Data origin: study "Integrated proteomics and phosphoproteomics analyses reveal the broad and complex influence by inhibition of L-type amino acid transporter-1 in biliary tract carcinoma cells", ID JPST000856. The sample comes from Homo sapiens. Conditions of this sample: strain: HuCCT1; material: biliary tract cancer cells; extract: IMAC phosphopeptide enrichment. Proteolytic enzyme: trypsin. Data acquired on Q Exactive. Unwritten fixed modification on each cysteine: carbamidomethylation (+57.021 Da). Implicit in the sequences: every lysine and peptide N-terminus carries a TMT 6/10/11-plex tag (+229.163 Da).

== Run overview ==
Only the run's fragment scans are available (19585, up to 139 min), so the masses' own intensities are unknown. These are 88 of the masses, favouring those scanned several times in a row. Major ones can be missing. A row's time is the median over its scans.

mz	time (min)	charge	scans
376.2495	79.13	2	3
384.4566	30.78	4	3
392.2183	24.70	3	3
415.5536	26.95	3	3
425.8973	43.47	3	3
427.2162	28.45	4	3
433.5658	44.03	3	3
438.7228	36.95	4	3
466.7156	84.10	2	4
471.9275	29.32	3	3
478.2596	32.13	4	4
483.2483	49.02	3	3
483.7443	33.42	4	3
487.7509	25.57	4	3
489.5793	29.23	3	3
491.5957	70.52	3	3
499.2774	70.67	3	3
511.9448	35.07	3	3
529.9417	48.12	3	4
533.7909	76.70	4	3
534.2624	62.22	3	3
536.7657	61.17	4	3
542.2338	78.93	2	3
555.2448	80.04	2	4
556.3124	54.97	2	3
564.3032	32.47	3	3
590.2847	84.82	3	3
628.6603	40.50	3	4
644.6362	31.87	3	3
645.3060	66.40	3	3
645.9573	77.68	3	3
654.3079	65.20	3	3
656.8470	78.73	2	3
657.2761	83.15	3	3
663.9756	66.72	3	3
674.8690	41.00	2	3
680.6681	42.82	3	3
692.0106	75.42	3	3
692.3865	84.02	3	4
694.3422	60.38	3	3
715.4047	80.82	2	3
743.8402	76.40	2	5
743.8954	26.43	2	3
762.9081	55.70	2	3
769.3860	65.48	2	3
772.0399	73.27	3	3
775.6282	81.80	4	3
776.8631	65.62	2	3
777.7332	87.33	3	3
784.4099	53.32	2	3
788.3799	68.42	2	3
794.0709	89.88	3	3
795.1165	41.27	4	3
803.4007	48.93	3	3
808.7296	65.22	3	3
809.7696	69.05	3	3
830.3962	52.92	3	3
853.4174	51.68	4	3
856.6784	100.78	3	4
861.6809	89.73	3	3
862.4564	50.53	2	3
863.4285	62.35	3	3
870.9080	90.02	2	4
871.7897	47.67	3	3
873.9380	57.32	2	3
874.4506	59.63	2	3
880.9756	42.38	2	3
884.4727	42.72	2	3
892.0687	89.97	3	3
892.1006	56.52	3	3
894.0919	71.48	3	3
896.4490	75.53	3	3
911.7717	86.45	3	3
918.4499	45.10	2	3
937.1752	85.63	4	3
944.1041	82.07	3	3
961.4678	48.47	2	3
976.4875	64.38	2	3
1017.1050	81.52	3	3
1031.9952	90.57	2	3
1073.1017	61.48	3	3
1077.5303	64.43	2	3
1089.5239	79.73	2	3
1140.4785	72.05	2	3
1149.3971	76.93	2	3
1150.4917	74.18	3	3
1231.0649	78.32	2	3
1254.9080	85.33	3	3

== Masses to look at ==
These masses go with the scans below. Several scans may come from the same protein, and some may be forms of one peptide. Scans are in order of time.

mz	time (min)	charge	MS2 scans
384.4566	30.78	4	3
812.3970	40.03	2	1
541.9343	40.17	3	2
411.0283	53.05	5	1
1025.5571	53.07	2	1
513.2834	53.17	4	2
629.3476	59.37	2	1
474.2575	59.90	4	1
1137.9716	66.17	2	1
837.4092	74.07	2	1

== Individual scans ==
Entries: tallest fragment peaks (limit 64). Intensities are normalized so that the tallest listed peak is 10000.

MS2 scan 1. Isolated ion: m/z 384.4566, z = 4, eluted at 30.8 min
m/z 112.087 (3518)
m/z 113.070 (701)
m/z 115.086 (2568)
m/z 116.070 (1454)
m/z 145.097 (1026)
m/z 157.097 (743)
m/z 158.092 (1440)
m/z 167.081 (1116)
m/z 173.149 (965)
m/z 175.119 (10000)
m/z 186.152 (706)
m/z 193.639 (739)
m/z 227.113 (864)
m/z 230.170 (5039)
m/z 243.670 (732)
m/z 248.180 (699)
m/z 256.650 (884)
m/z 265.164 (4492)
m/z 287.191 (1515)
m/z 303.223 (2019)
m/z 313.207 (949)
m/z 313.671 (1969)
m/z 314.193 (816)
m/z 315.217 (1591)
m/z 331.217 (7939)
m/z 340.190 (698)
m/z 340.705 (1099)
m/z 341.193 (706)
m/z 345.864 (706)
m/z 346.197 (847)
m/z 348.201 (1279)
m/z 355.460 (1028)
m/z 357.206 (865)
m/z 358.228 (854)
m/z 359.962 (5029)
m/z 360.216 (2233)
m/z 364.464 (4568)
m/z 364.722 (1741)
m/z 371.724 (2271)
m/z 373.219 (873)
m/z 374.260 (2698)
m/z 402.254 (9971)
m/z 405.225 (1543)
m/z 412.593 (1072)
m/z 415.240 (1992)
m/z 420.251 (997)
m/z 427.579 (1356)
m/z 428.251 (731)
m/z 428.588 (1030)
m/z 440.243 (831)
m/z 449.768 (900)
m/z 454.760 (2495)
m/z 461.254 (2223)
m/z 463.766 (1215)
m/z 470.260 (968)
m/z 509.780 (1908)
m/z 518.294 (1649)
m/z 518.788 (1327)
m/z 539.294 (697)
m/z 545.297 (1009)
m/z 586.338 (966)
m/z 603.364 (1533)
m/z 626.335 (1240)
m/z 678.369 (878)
Peptide: TAPSRPS[Phospho]PTRR
Reliability: 98%
Close rivals: none found
Annotated peaks: 112.087 (R-NH3 immonium), 158.092 (y1-NH3), 175.119 (y1), 230.170 (tag ion), 256.650 (y4-NH3^2+), 265.164 (y4^2+), 303.223 (a1), 313.207 (y2-H2O), 314.193 (y2-NH3), 331.217 (b1), 341.193 (PSR internal), 348.201 (y6-H3PO4^2+), 359.962 (p-H3PO4^4+), 360.216 (p-H3PO4^4+ M+1), 371.724 (b5^2+), 374.260 (a2), 402.254 (b2), 415.240 (y3-NH3), 420.251 (b6^2+), 454.760 (b7-H3PO4^2+), 518.294 (y9-H3PO4^2+), 586.338 (b4)

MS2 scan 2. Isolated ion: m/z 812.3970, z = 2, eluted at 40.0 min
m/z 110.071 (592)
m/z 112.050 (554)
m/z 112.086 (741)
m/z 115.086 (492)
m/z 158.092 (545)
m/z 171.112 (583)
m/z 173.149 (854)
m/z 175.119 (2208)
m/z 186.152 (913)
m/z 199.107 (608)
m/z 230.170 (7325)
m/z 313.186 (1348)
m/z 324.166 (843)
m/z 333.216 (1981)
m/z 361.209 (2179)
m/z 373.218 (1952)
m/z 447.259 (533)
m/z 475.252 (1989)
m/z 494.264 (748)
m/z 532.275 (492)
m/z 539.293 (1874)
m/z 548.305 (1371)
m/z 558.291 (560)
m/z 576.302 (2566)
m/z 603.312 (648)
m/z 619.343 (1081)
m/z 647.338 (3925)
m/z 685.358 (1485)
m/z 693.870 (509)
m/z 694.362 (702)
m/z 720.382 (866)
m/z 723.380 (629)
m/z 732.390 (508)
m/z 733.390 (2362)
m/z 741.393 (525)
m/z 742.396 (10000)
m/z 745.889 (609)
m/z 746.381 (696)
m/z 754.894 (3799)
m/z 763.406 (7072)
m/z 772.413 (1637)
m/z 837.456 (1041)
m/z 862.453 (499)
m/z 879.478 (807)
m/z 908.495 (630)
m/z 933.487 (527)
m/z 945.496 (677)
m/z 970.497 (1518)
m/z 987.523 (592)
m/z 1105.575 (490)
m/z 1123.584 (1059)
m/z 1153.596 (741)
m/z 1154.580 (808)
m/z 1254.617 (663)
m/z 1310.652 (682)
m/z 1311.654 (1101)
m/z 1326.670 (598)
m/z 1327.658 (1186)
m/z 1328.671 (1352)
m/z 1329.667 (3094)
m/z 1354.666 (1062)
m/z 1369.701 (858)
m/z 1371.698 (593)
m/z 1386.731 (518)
Peptide: MNTAPSRPS[Phospho]PTR
Reliability: 95%
Close rivals: none found
Annotated peaks: 112.086 (R-NH3 immonium), 158.092 (y1-NH3), 175.119 (y1), 230.170 (tag ion), 333.216 (a1), 361.209 (b1), 373.218 (y3), 447.259 (a2), 475.252 (b2), 494.264 (b7^2+), 539.293 (y5-H3PO4), 548.305 (a3), 558.291 (b3-H2O), 576.302 (b3), 619.343 (a4), 647.338 (b4), 763.406 (p-H3PO4^2+), 879.478 (y8-H3PO4), 970.497 (b7-NH3), 987.523 (b7), 1153.596 (b9-H3PO4)

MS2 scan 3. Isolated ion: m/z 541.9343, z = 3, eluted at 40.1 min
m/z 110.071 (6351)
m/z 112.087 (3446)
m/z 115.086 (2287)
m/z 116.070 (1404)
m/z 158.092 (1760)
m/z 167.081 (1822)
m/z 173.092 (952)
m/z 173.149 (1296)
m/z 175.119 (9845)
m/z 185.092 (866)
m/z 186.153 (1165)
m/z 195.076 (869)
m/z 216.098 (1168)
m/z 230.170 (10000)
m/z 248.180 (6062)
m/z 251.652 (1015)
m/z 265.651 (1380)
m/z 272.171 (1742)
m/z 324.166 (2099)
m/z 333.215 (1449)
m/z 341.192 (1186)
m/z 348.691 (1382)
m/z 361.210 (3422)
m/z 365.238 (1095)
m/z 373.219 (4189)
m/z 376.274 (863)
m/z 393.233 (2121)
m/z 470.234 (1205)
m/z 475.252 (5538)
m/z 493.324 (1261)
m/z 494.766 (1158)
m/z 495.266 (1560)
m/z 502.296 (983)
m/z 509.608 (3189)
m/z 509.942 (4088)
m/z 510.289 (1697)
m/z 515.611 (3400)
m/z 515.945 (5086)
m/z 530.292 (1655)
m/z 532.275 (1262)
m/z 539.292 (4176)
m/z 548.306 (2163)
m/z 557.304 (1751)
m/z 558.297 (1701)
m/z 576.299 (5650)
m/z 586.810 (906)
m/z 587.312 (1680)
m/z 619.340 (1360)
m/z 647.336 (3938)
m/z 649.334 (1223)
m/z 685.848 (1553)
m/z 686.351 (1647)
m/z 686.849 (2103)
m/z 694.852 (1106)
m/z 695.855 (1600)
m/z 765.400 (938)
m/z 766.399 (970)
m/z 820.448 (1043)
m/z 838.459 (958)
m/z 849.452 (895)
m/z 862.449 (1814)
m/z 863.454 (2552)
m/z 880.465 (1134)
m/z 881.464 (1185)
The same neutral mass as scan 2, at another charge and at about the same time. Shared peaks include scan 2's b1, b2, b3, b4, y1 and y3.
Peptide: MNTAPSRPS[Phospho]PTR
Reliability: 80%
Close rivals: MNTAPS[Phospho]RPSPTR 15%
Annotated peaks for the leading candidate: 112.087 (R-NH3 immonium), 158.092 (y1-NH3), 175.119 (y1), 230.170 (tag ion), 333.215 (a1), 341.192 (PSR internal), 361.210 (b1), 373.219 (y3), 475.252 (b2), 539.292 (y5-H3PO4), 548.306 (a3), 576.299 (b3), 619.340 (a4), 647.336 (b4)

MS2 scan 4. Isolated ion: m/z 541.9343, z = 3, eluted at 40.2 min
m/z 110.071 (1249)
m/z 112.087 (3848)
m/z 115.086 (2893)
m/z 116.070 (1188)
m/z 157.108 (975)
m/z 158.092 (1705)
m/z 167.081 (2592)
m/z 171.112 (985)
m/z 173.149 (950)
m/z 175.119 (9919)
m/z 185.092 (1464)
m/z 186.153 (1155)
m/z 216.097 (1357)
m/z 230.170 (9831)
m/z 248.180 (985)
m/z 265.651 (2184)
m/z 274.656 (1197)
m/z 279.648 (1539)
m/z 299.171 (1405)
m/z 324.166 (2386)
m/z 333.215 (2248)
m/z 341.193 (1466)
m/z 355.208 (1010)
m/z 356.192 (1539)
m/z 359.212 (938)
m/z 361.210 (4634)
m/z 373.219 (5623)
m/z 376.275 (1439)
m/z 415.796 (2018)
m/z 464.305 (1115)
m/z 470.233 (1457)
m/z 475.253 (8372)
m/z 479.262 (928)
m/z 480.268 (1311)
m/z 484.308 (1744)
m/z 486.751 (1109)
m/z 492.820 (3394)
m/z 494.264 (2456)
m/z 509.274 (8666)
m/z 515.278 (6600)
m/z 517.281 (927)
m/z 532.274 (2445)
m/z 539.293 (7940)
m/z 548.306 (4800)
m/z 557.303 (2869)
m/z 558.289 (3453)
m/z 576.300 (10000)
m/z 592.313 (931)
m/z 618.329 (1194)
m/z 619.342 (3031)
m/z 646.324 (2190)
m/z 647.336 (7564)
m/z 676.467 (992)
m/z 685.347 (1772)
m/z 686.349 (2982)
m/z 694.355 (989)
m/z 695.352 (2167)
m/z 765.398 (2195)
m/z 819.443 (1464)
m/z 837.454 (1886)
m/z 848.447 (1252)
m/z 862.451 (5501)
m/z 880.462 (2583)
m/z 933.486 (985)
The same neutral mass as scan 2, in a different charge state and at about the same time. The peaks in common include that scan's b1, b2, b3, b4, b7^2+, y1 and y3.
Peptide: MNTAPSRPS[Phospho]PTR
Reliability: 90%
Close rivals: MNTAPS[Phospho]RPSPTR 5%
Annotated peaks for the leading candidate: 112.087 (R-NH3 immonium), 157.108 (y1-H2O), 158.092 (y1-NH3), 167.081 (PS-H2O internal), 175.119 (y1), 185.092 (PS internal), 216.097 (NT internal), 230.170 (tag ion), 333.215 (a1), 341.193 (PSR internal), 355.208 (y3-H2O), 356.192 (y3-NH3), 361.210 (b1), 373.219 (y3), 475.253 (b2), 494.264 (b7^2+), 509.274 (p-H3PO4^3+), 539.293 (y5-H3PO4), 548.306 (a3), 558.289 (b3-H2O), 576.300 (b3), 619.342 (a4), 647.336 (b4)

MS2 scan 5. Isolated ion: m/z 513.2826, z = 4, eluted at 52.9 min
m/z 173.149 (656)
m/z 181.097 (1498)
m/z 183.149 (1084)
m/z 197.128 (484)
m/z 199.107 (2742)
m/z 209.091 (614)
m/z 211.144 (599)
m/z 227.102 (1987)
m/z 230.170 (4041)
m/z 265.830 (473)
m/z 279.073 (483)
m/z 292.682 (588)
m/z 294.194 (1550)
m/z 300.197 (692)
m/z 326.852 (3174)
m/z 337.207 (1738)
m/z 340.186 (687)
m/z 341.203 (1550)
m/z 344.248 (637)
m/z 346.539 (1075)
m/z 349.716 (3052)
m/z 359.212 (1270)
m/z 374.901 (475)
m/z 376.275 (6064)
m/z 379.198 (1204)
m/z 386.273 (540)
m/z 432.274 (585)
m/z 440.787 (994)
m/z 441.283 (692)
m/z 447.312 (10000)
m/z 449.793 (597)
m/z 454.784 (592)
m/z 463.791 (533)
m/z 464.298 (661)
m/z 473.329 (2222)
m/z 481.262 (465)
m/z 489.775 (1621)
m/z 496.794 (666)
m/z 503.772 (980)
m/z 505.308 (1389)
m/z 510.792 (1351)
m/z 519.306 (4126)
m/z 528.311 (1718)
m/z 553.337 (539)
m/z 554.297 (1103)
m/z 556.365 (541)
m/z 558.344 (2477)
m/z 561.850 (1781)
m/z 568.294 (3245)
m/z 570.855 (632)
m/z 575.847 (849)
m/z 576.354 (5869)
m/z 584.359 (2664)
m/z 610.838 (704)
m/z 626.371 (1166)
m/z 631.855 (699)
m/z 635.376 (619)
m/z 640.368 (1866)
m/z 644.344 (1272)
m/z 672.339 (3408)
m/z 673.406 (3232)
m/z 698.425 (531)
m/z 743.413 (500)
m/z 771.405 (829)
Peptide: RSRS[Phospho]PLELEPEAK
Reliability: 85%
Close rivals: RS[Phospho]RSPLELEPEAK 10%
Annotated peaks for the leading candidate: 183.149 (PL-CO internal), 199.107 (EP-CO internal), 209.091 (EP-H2O internal), 211.144 (PL internal), 227.102 (EP internal), 230.170 (tag ion), 337.207 (y4^2+), 340.186 (PLE internal), 349.716 (b4-H3PO4^2+), 376.275 (y1), 379.198 (b7^3+), 386.273 (b1), 447.312 (y2), 454.784 (b6-H3PO4^2+), 503.772 (b6^2+), 519.306 (b7-H3PO4^2+), 558.344 (y3-H2O), 568.294 (b7^2+), 575.847 (b8-H3PO4^2+), 576.354 (y3), 640.368 (b9-H3PO4^2+), 673.406 (y4), 698.425 (b4-H3PO4)

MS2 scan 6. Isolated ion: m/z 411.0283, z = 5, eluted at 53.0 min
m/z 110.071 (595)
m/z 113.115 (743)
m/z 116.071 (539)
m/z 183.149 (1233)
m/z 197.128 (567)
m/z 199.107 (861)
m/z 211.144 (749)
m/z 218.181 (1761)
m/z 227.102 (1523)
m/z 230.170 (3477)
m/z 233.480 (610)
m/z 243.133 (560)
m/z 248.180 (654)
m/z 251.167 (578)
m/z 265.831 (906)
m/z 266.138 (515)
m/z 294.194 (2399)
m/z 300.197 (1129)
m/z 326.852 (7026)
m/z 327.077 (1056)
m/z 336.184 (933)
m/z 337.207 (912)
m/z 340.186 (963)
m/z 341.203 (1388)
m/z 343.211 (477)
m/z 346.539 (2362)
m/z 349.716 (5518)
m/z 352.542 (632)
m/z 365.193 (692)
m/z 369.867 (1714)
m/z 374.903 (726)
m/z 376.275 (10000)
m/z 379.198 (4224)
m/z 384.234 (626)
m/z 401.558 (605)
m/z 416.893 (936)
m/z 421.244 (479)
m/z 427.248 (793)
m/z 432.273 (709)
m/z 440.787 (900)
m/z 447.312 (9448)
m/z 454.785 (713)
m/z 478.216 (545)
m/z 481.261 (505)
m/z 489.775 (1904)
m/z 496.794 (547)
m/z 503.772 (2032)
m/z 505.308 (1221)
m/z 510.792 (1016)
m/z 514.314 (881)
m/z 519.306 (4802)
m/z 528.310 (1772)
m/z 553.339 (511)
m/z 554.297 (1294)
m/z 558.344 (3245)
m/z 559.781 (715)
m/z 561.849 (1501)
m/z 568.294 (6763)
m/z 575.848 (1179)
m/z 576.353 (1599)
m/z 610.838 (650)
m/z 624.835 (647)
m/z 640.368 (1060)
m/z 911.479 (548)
Peptide: RSRS[Phospho]PLELEPEAK isolated at M+1
Reliability: 85%
Close rivals: RS[Phospho]RSPLELEPEAK isolated at M+1 10%
Annotated peaks for the leading candidate: 183.149 (PL-CO internal), 199.107 (EP-CO internal), 211.144 (PL internal), 227.102 (EP internal), 230.170 (tag ion), 243.133 (LE internal), 266.138 (b4^3+), 336.184 (b6^3+), 337.207 (y4^2+), 340.186 (PLE internal), 349.716 (b4-H3PO4^2+), 376.275 (y1), 379.198 (b7^3+), 416.893 (b8^3+), 447.312 (y2), 454.785 (b6-H3PO4^2+), 503.772 (b6^2+), 519.306 (b7-H3PO4^2+), 558.344 (y3-H2O), 559.781 (b7-NH3^2+), 568.294 (b7^2+), 575.848 (b8-H3PO4^2+), 576.353 (y3), 624.835 (b8^2+), 640.368 (b9-H3PO4^2+)

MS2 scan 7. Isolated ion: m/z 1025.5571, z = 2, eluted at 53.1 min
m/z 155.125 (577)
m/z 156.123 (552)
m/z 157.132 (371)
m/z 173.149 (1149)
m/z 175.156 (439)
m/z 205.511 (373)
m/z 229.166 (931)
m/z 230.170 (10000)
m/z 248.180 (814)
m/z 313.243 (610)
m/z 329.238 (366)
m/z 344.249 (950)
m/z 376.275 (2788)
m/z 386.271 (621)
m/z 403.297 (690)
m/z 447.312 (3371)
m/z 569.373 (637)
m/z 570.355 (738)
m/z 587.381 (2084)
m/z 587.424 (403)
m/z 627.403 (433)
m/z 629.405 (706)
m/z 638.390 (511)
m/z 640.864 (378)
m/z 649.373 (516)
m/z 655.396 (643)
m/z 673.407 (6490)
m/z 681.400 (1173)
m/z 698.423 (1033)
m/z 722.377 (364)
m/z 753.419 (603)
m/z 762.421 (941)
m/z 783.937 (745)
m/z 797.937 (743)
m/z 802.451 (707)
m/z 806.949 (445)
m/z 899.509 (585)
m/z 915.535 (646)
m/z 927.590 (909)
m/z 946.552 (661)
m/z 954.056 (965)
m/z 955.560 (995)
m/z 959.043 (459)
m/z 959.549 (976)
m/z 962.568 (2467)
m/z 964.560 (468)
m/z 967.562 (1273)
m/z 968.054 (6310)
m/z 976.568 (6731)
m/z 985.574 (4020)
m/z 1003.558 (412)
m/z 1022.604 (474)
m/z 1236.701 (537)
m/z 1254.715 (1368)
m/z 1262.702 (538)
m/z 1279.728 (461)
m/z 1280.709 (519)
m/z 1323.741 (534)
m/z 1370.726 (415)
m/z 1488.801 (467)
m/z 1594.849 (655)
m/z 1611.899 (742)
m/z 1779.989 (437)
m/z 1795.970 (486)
The same neutral mass as scan 5, at another charge and at about the same time. The peaks in common include that scan's b1, y1, y2 and y4.
Peptide: RSRS[Phospho]PLELEPEAK
Reliability: 98%
Close rivals: none found
Annotated peaks: 230.170 (tag ion), 376.275 (y1), 386.271 (b1), 447.312 (y2), 629.405 (b3), 655.396 (y4-H2O), 673.407 (y4), 698.423 (b4-H3PO4), 753.419 (b11-H3PO4^2+), 783.937 (y12-H3PO4^2+), 802.451 (y5), 915.535 (y6), 976.568 (p-H3PO4^2+), 1236.701 (y9-H2O), 1254.715 (y9), 1279.728 (b9-H3PO4), 1323.741 (y10-H3PO4)

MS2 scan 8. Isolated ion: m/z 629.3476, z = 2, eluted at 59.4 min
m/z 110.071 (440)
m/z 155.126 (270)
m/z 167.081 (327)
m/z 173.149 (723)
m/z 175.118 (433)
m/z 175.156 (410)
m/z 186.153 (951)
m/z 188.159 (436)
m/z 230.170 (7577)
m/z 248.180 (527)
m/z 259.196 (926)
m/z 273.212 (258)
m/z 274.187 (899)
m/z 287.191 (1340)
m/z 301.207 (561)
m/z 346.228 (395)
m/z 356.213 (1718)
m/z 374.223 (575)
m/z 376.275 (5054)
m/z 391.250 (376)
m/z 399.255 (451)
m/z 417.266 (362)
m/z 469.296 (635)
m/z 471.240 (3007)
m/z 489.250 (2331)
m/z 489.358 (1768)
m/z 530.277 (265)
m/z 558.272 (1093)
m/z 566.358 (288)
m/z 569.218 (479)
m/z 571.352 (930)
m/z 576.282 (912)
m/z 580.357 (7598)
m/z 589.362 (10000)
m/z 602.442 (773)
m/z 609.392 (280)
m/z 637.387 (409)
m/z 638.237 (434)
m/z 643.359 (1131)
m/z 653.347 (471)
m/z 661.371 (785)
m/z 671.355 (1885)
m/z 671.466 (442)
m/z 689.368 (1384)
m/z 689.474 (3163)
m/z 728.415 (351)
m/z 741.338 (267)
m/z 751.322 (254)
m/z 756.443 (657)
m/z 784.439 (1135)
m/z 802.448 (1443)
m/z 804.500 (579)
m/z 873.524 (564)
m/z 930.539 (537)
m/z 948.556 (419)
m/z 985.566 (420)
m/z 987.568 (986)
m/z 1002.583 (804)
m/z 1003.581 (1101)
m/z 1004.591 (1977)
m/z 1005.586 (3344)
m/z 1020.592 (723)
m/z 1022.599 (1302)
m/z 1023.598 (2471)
Peptide: GS[Phospho]DSLIK
Reliability: 99%
Close rivals: none found
Annotated peaks: 230.170 (tag ion), 259.196 (a1), 287.191 (b1), 356.213 (b2-H3PO4), 376.275 (y1), 471.240 (b3-H3PO4), 489.358 (y2), 558.272 (b4-H3PO4), 569.218 (b3), 580.357 (p-H3PO4^2+), 602.442 (y3), 638.237 (b4-H2O), 671.355 (b5-H3PO4), 671.466 (y4-H2O), 689.474 (y4), 751.322 (b5-H2O), 784.439 (b6-H3PO4), 804.500 (y5), 873.524 (y6-H3PO4)

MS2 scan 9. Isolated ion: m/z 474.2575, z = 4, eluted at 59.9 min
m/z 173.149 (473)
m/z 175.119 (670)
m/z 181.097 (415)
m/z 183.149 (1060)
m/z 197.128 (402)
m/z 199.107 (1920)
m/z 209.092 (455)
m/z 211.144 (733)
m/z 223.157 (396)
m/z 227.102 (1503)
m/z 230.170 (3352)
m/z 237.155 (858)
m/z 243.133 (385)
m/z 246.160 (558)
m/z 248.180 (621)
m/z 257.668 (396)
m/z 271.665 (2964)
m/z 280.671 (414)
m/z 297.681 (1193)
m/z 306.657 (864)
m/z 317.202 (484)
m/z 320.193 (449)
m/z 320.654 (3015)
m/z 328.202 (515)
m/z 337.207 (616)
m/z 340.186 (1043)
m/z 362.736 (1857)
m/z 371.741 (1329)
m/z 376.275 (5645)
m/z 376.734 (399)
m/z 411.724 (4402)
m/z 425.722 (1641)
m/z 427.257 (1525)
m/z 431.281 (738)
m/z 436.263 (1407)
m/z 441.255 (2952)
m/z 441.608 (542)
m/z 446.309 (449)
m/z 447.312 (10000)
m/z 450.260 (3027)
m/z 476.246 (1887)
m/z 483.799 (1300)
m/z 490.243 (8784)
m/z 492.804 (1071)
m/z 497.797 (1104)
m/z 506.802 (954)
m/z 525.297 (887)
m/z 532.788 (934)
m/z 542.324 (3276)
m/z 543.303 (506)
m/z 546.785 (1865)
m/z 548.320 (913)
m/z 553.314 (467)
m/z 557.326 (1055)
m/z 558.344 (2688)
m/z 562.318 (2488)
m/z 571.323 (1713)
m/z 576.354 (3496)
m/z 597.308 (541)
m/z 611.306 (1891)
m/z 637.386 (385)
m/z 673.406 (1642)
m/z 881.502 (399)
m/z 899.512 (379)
Compared with scan 7, this peptide measures about 156.10 Da lighter. The peaks in common include scan 7's y1, y2 and y4.
Peptide: SRS[Phospho]PLELEPEAK
Reliability: 99%
Close rivals: none found
Annotated peaks: 183.149 (PL-CO internal), 199.107 (EP-CO internal), 209.092 (EP-H2O internal), 211.144 (PL internal), 227.102 (EP internal), 230.170 (tag ion), 237.155 (b2^2+), 243.133 (LE internal), 271.665 (b3-H3PO4^2+), 317.202 (b1), 320.193 (b4-H3PO4^2+), 320.654 (b3^2+), 328.202 (y4-H2O^2+), 337.207 (y4^2+), 340.186 (PLE internal), 376.275 (y1), 376.734 (b5-H3PO4^2+), 425.722 (b5^2+), 441.255 (b6-H3PO4^2+), 447.312 (y2), 490.243 (b6^2+), 497.797 (b7-H3PO4^2+), 542.324 (b3-H3PO4), 546.785 (b7^2+), 558.344 (y3-H2O), 562.318 (b8-H3PO4^2+), 576.354 (y3), 611.306 (b8^2+), 673.406 (y4), 881.502 (b6-H3PO4)

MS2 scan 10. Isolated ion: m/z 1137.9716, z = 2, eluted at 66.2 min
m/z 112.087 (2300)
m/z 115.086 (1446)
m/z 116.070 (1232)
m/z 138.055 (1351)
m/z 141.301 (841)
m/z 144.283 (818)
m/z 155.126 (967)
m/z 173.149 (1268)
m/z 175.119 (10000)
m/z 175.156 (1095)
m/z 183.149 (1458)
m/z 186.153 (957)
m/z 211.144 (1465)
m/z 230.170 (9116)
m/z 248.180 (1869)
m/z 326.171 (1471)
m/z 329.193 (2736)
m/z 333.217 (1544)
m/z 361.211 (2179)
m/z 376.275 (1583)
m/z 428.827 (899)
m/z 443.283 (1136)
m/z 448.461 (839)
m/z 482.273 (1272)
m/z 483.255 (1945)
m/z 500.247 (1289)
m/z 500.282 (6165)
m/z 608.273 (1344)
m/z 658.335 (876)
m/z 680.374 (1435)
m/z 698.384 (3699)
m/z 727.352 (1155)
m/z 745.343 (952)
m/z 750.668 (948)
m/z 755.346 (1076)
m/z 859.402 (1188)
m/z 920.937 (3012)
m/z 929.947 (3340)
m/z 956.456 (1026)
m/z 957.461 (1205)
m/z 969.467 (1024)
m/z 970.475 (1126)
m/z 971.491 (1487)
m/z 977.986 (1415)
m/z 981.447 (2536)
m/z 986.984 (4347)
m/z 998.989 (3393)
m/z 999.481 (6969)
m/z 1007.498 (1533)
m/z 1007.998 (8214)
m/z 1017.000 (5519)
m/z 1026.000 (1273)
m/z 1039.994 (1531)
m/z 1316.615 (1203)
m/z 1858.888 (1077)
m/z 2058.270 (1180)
Peptide: none found

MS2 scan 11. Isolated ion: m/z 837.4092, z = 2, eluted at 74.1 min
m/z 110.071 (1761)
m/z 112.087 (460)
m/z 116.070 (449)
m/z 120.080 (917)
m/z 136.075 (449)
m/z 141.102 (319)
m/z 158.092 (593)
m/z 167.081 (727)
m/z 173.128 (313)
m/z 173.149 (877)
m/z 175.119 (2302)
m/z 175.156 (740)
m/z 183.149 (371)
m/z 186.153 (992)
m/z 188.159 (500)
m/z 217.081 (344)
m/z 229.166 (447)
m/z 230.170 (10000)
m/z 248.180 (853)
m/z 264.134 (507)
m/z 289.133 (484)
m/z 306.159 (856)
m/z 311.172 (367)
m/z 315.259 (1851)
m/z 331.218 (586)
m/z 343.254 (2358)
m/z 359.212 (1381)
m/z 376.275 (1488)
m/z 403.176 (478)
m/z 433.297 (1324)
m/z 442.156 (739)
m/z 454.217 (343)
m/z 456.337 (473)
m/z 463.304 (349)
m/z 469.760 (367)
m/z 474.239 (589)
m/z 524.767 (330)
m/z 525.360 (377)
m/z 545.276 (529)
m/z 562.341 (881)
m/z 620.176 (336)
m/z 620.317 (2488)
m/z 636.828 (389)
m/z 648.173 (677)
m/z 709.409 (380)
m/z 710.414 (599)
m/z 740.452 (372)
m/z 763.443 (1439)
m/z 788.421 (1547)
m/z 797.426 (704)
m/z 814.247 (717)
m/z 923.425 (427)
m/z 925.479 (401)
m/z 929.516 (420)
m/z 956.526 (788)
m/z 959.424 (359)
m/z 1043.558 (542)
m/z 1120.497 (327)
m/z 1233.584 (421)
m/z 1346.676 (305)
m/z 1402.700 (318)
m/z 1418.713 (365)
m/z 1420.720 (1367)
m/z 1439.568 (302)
Peptide: ILS[Phospho]QSTDSLNMR
Reliability: 95%
Close rivals: none found
Annotated peaks: 112.087 (R-NH3 immonium), 158.092 (y1-NH3), 175.119 (y1), 230.170 (tag ion), 289.133 (y2-NH3), 306.159 (y2), 315.259 (a1), 343.254 (b1), 403.176 (y3-NH3), 456.337 (b2), 525.360 (b3-H3PO4), 620.317 (y5), 740.452 (b5-H3PO4), 788.421 (p-H3PO4^2+), 923.425 (y8), 956.526 (b7-H3PO4), 1043.558 (b8-H3PO4), 1120.497 (y10-H3PO4), 1233.584 (y11-H3PO4)

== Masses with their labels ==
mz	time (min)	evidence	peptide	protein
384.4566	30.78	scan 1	TAPSRPS[Phospho]PTRR	NCOA5
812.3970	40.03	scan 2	MNTAPSRPS[Phospho]PTR	NCOA5
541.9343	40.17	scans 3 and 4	MNTAPSRPS[Phospho]PTR (site uncertain)	NCOA5
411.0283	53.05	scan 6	RSRS[Phospho]PLELEPEAK isolated at M+1 (site uncertain)	DDB2
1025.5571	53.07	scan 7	RSRS[Phospho]PLELEPEAK	DDB2
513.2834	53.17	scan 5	RSRS[Phospho]PLELEPEAK (site uncertain)	DDB2
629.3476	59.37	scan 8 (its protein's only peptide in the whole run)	GS[Phospho]DSLIK	PHB2 (or a close relative) (rests on one peptide)
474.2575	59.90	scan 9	SRS[Phospho]PLELEPEAK	DDB2
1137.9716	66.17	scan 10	no label	-
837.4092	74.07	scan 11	ILS[Phospho]QSTDSLNMR	ARHGEF2

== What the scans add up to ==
- Scans 1, 2, 3 and 4: 2 peptides of Nuclear receptor coactivator 5 (NCOA5, Q9HCD5). These scans cover residues 1-13 of its 579 residues.
- Scans 5, 6, 7 and 9: 2 peptides of DNA damage-binding protein 2 (DDB2, Q92466). These scans cover residues 23-35 of its 427 residues.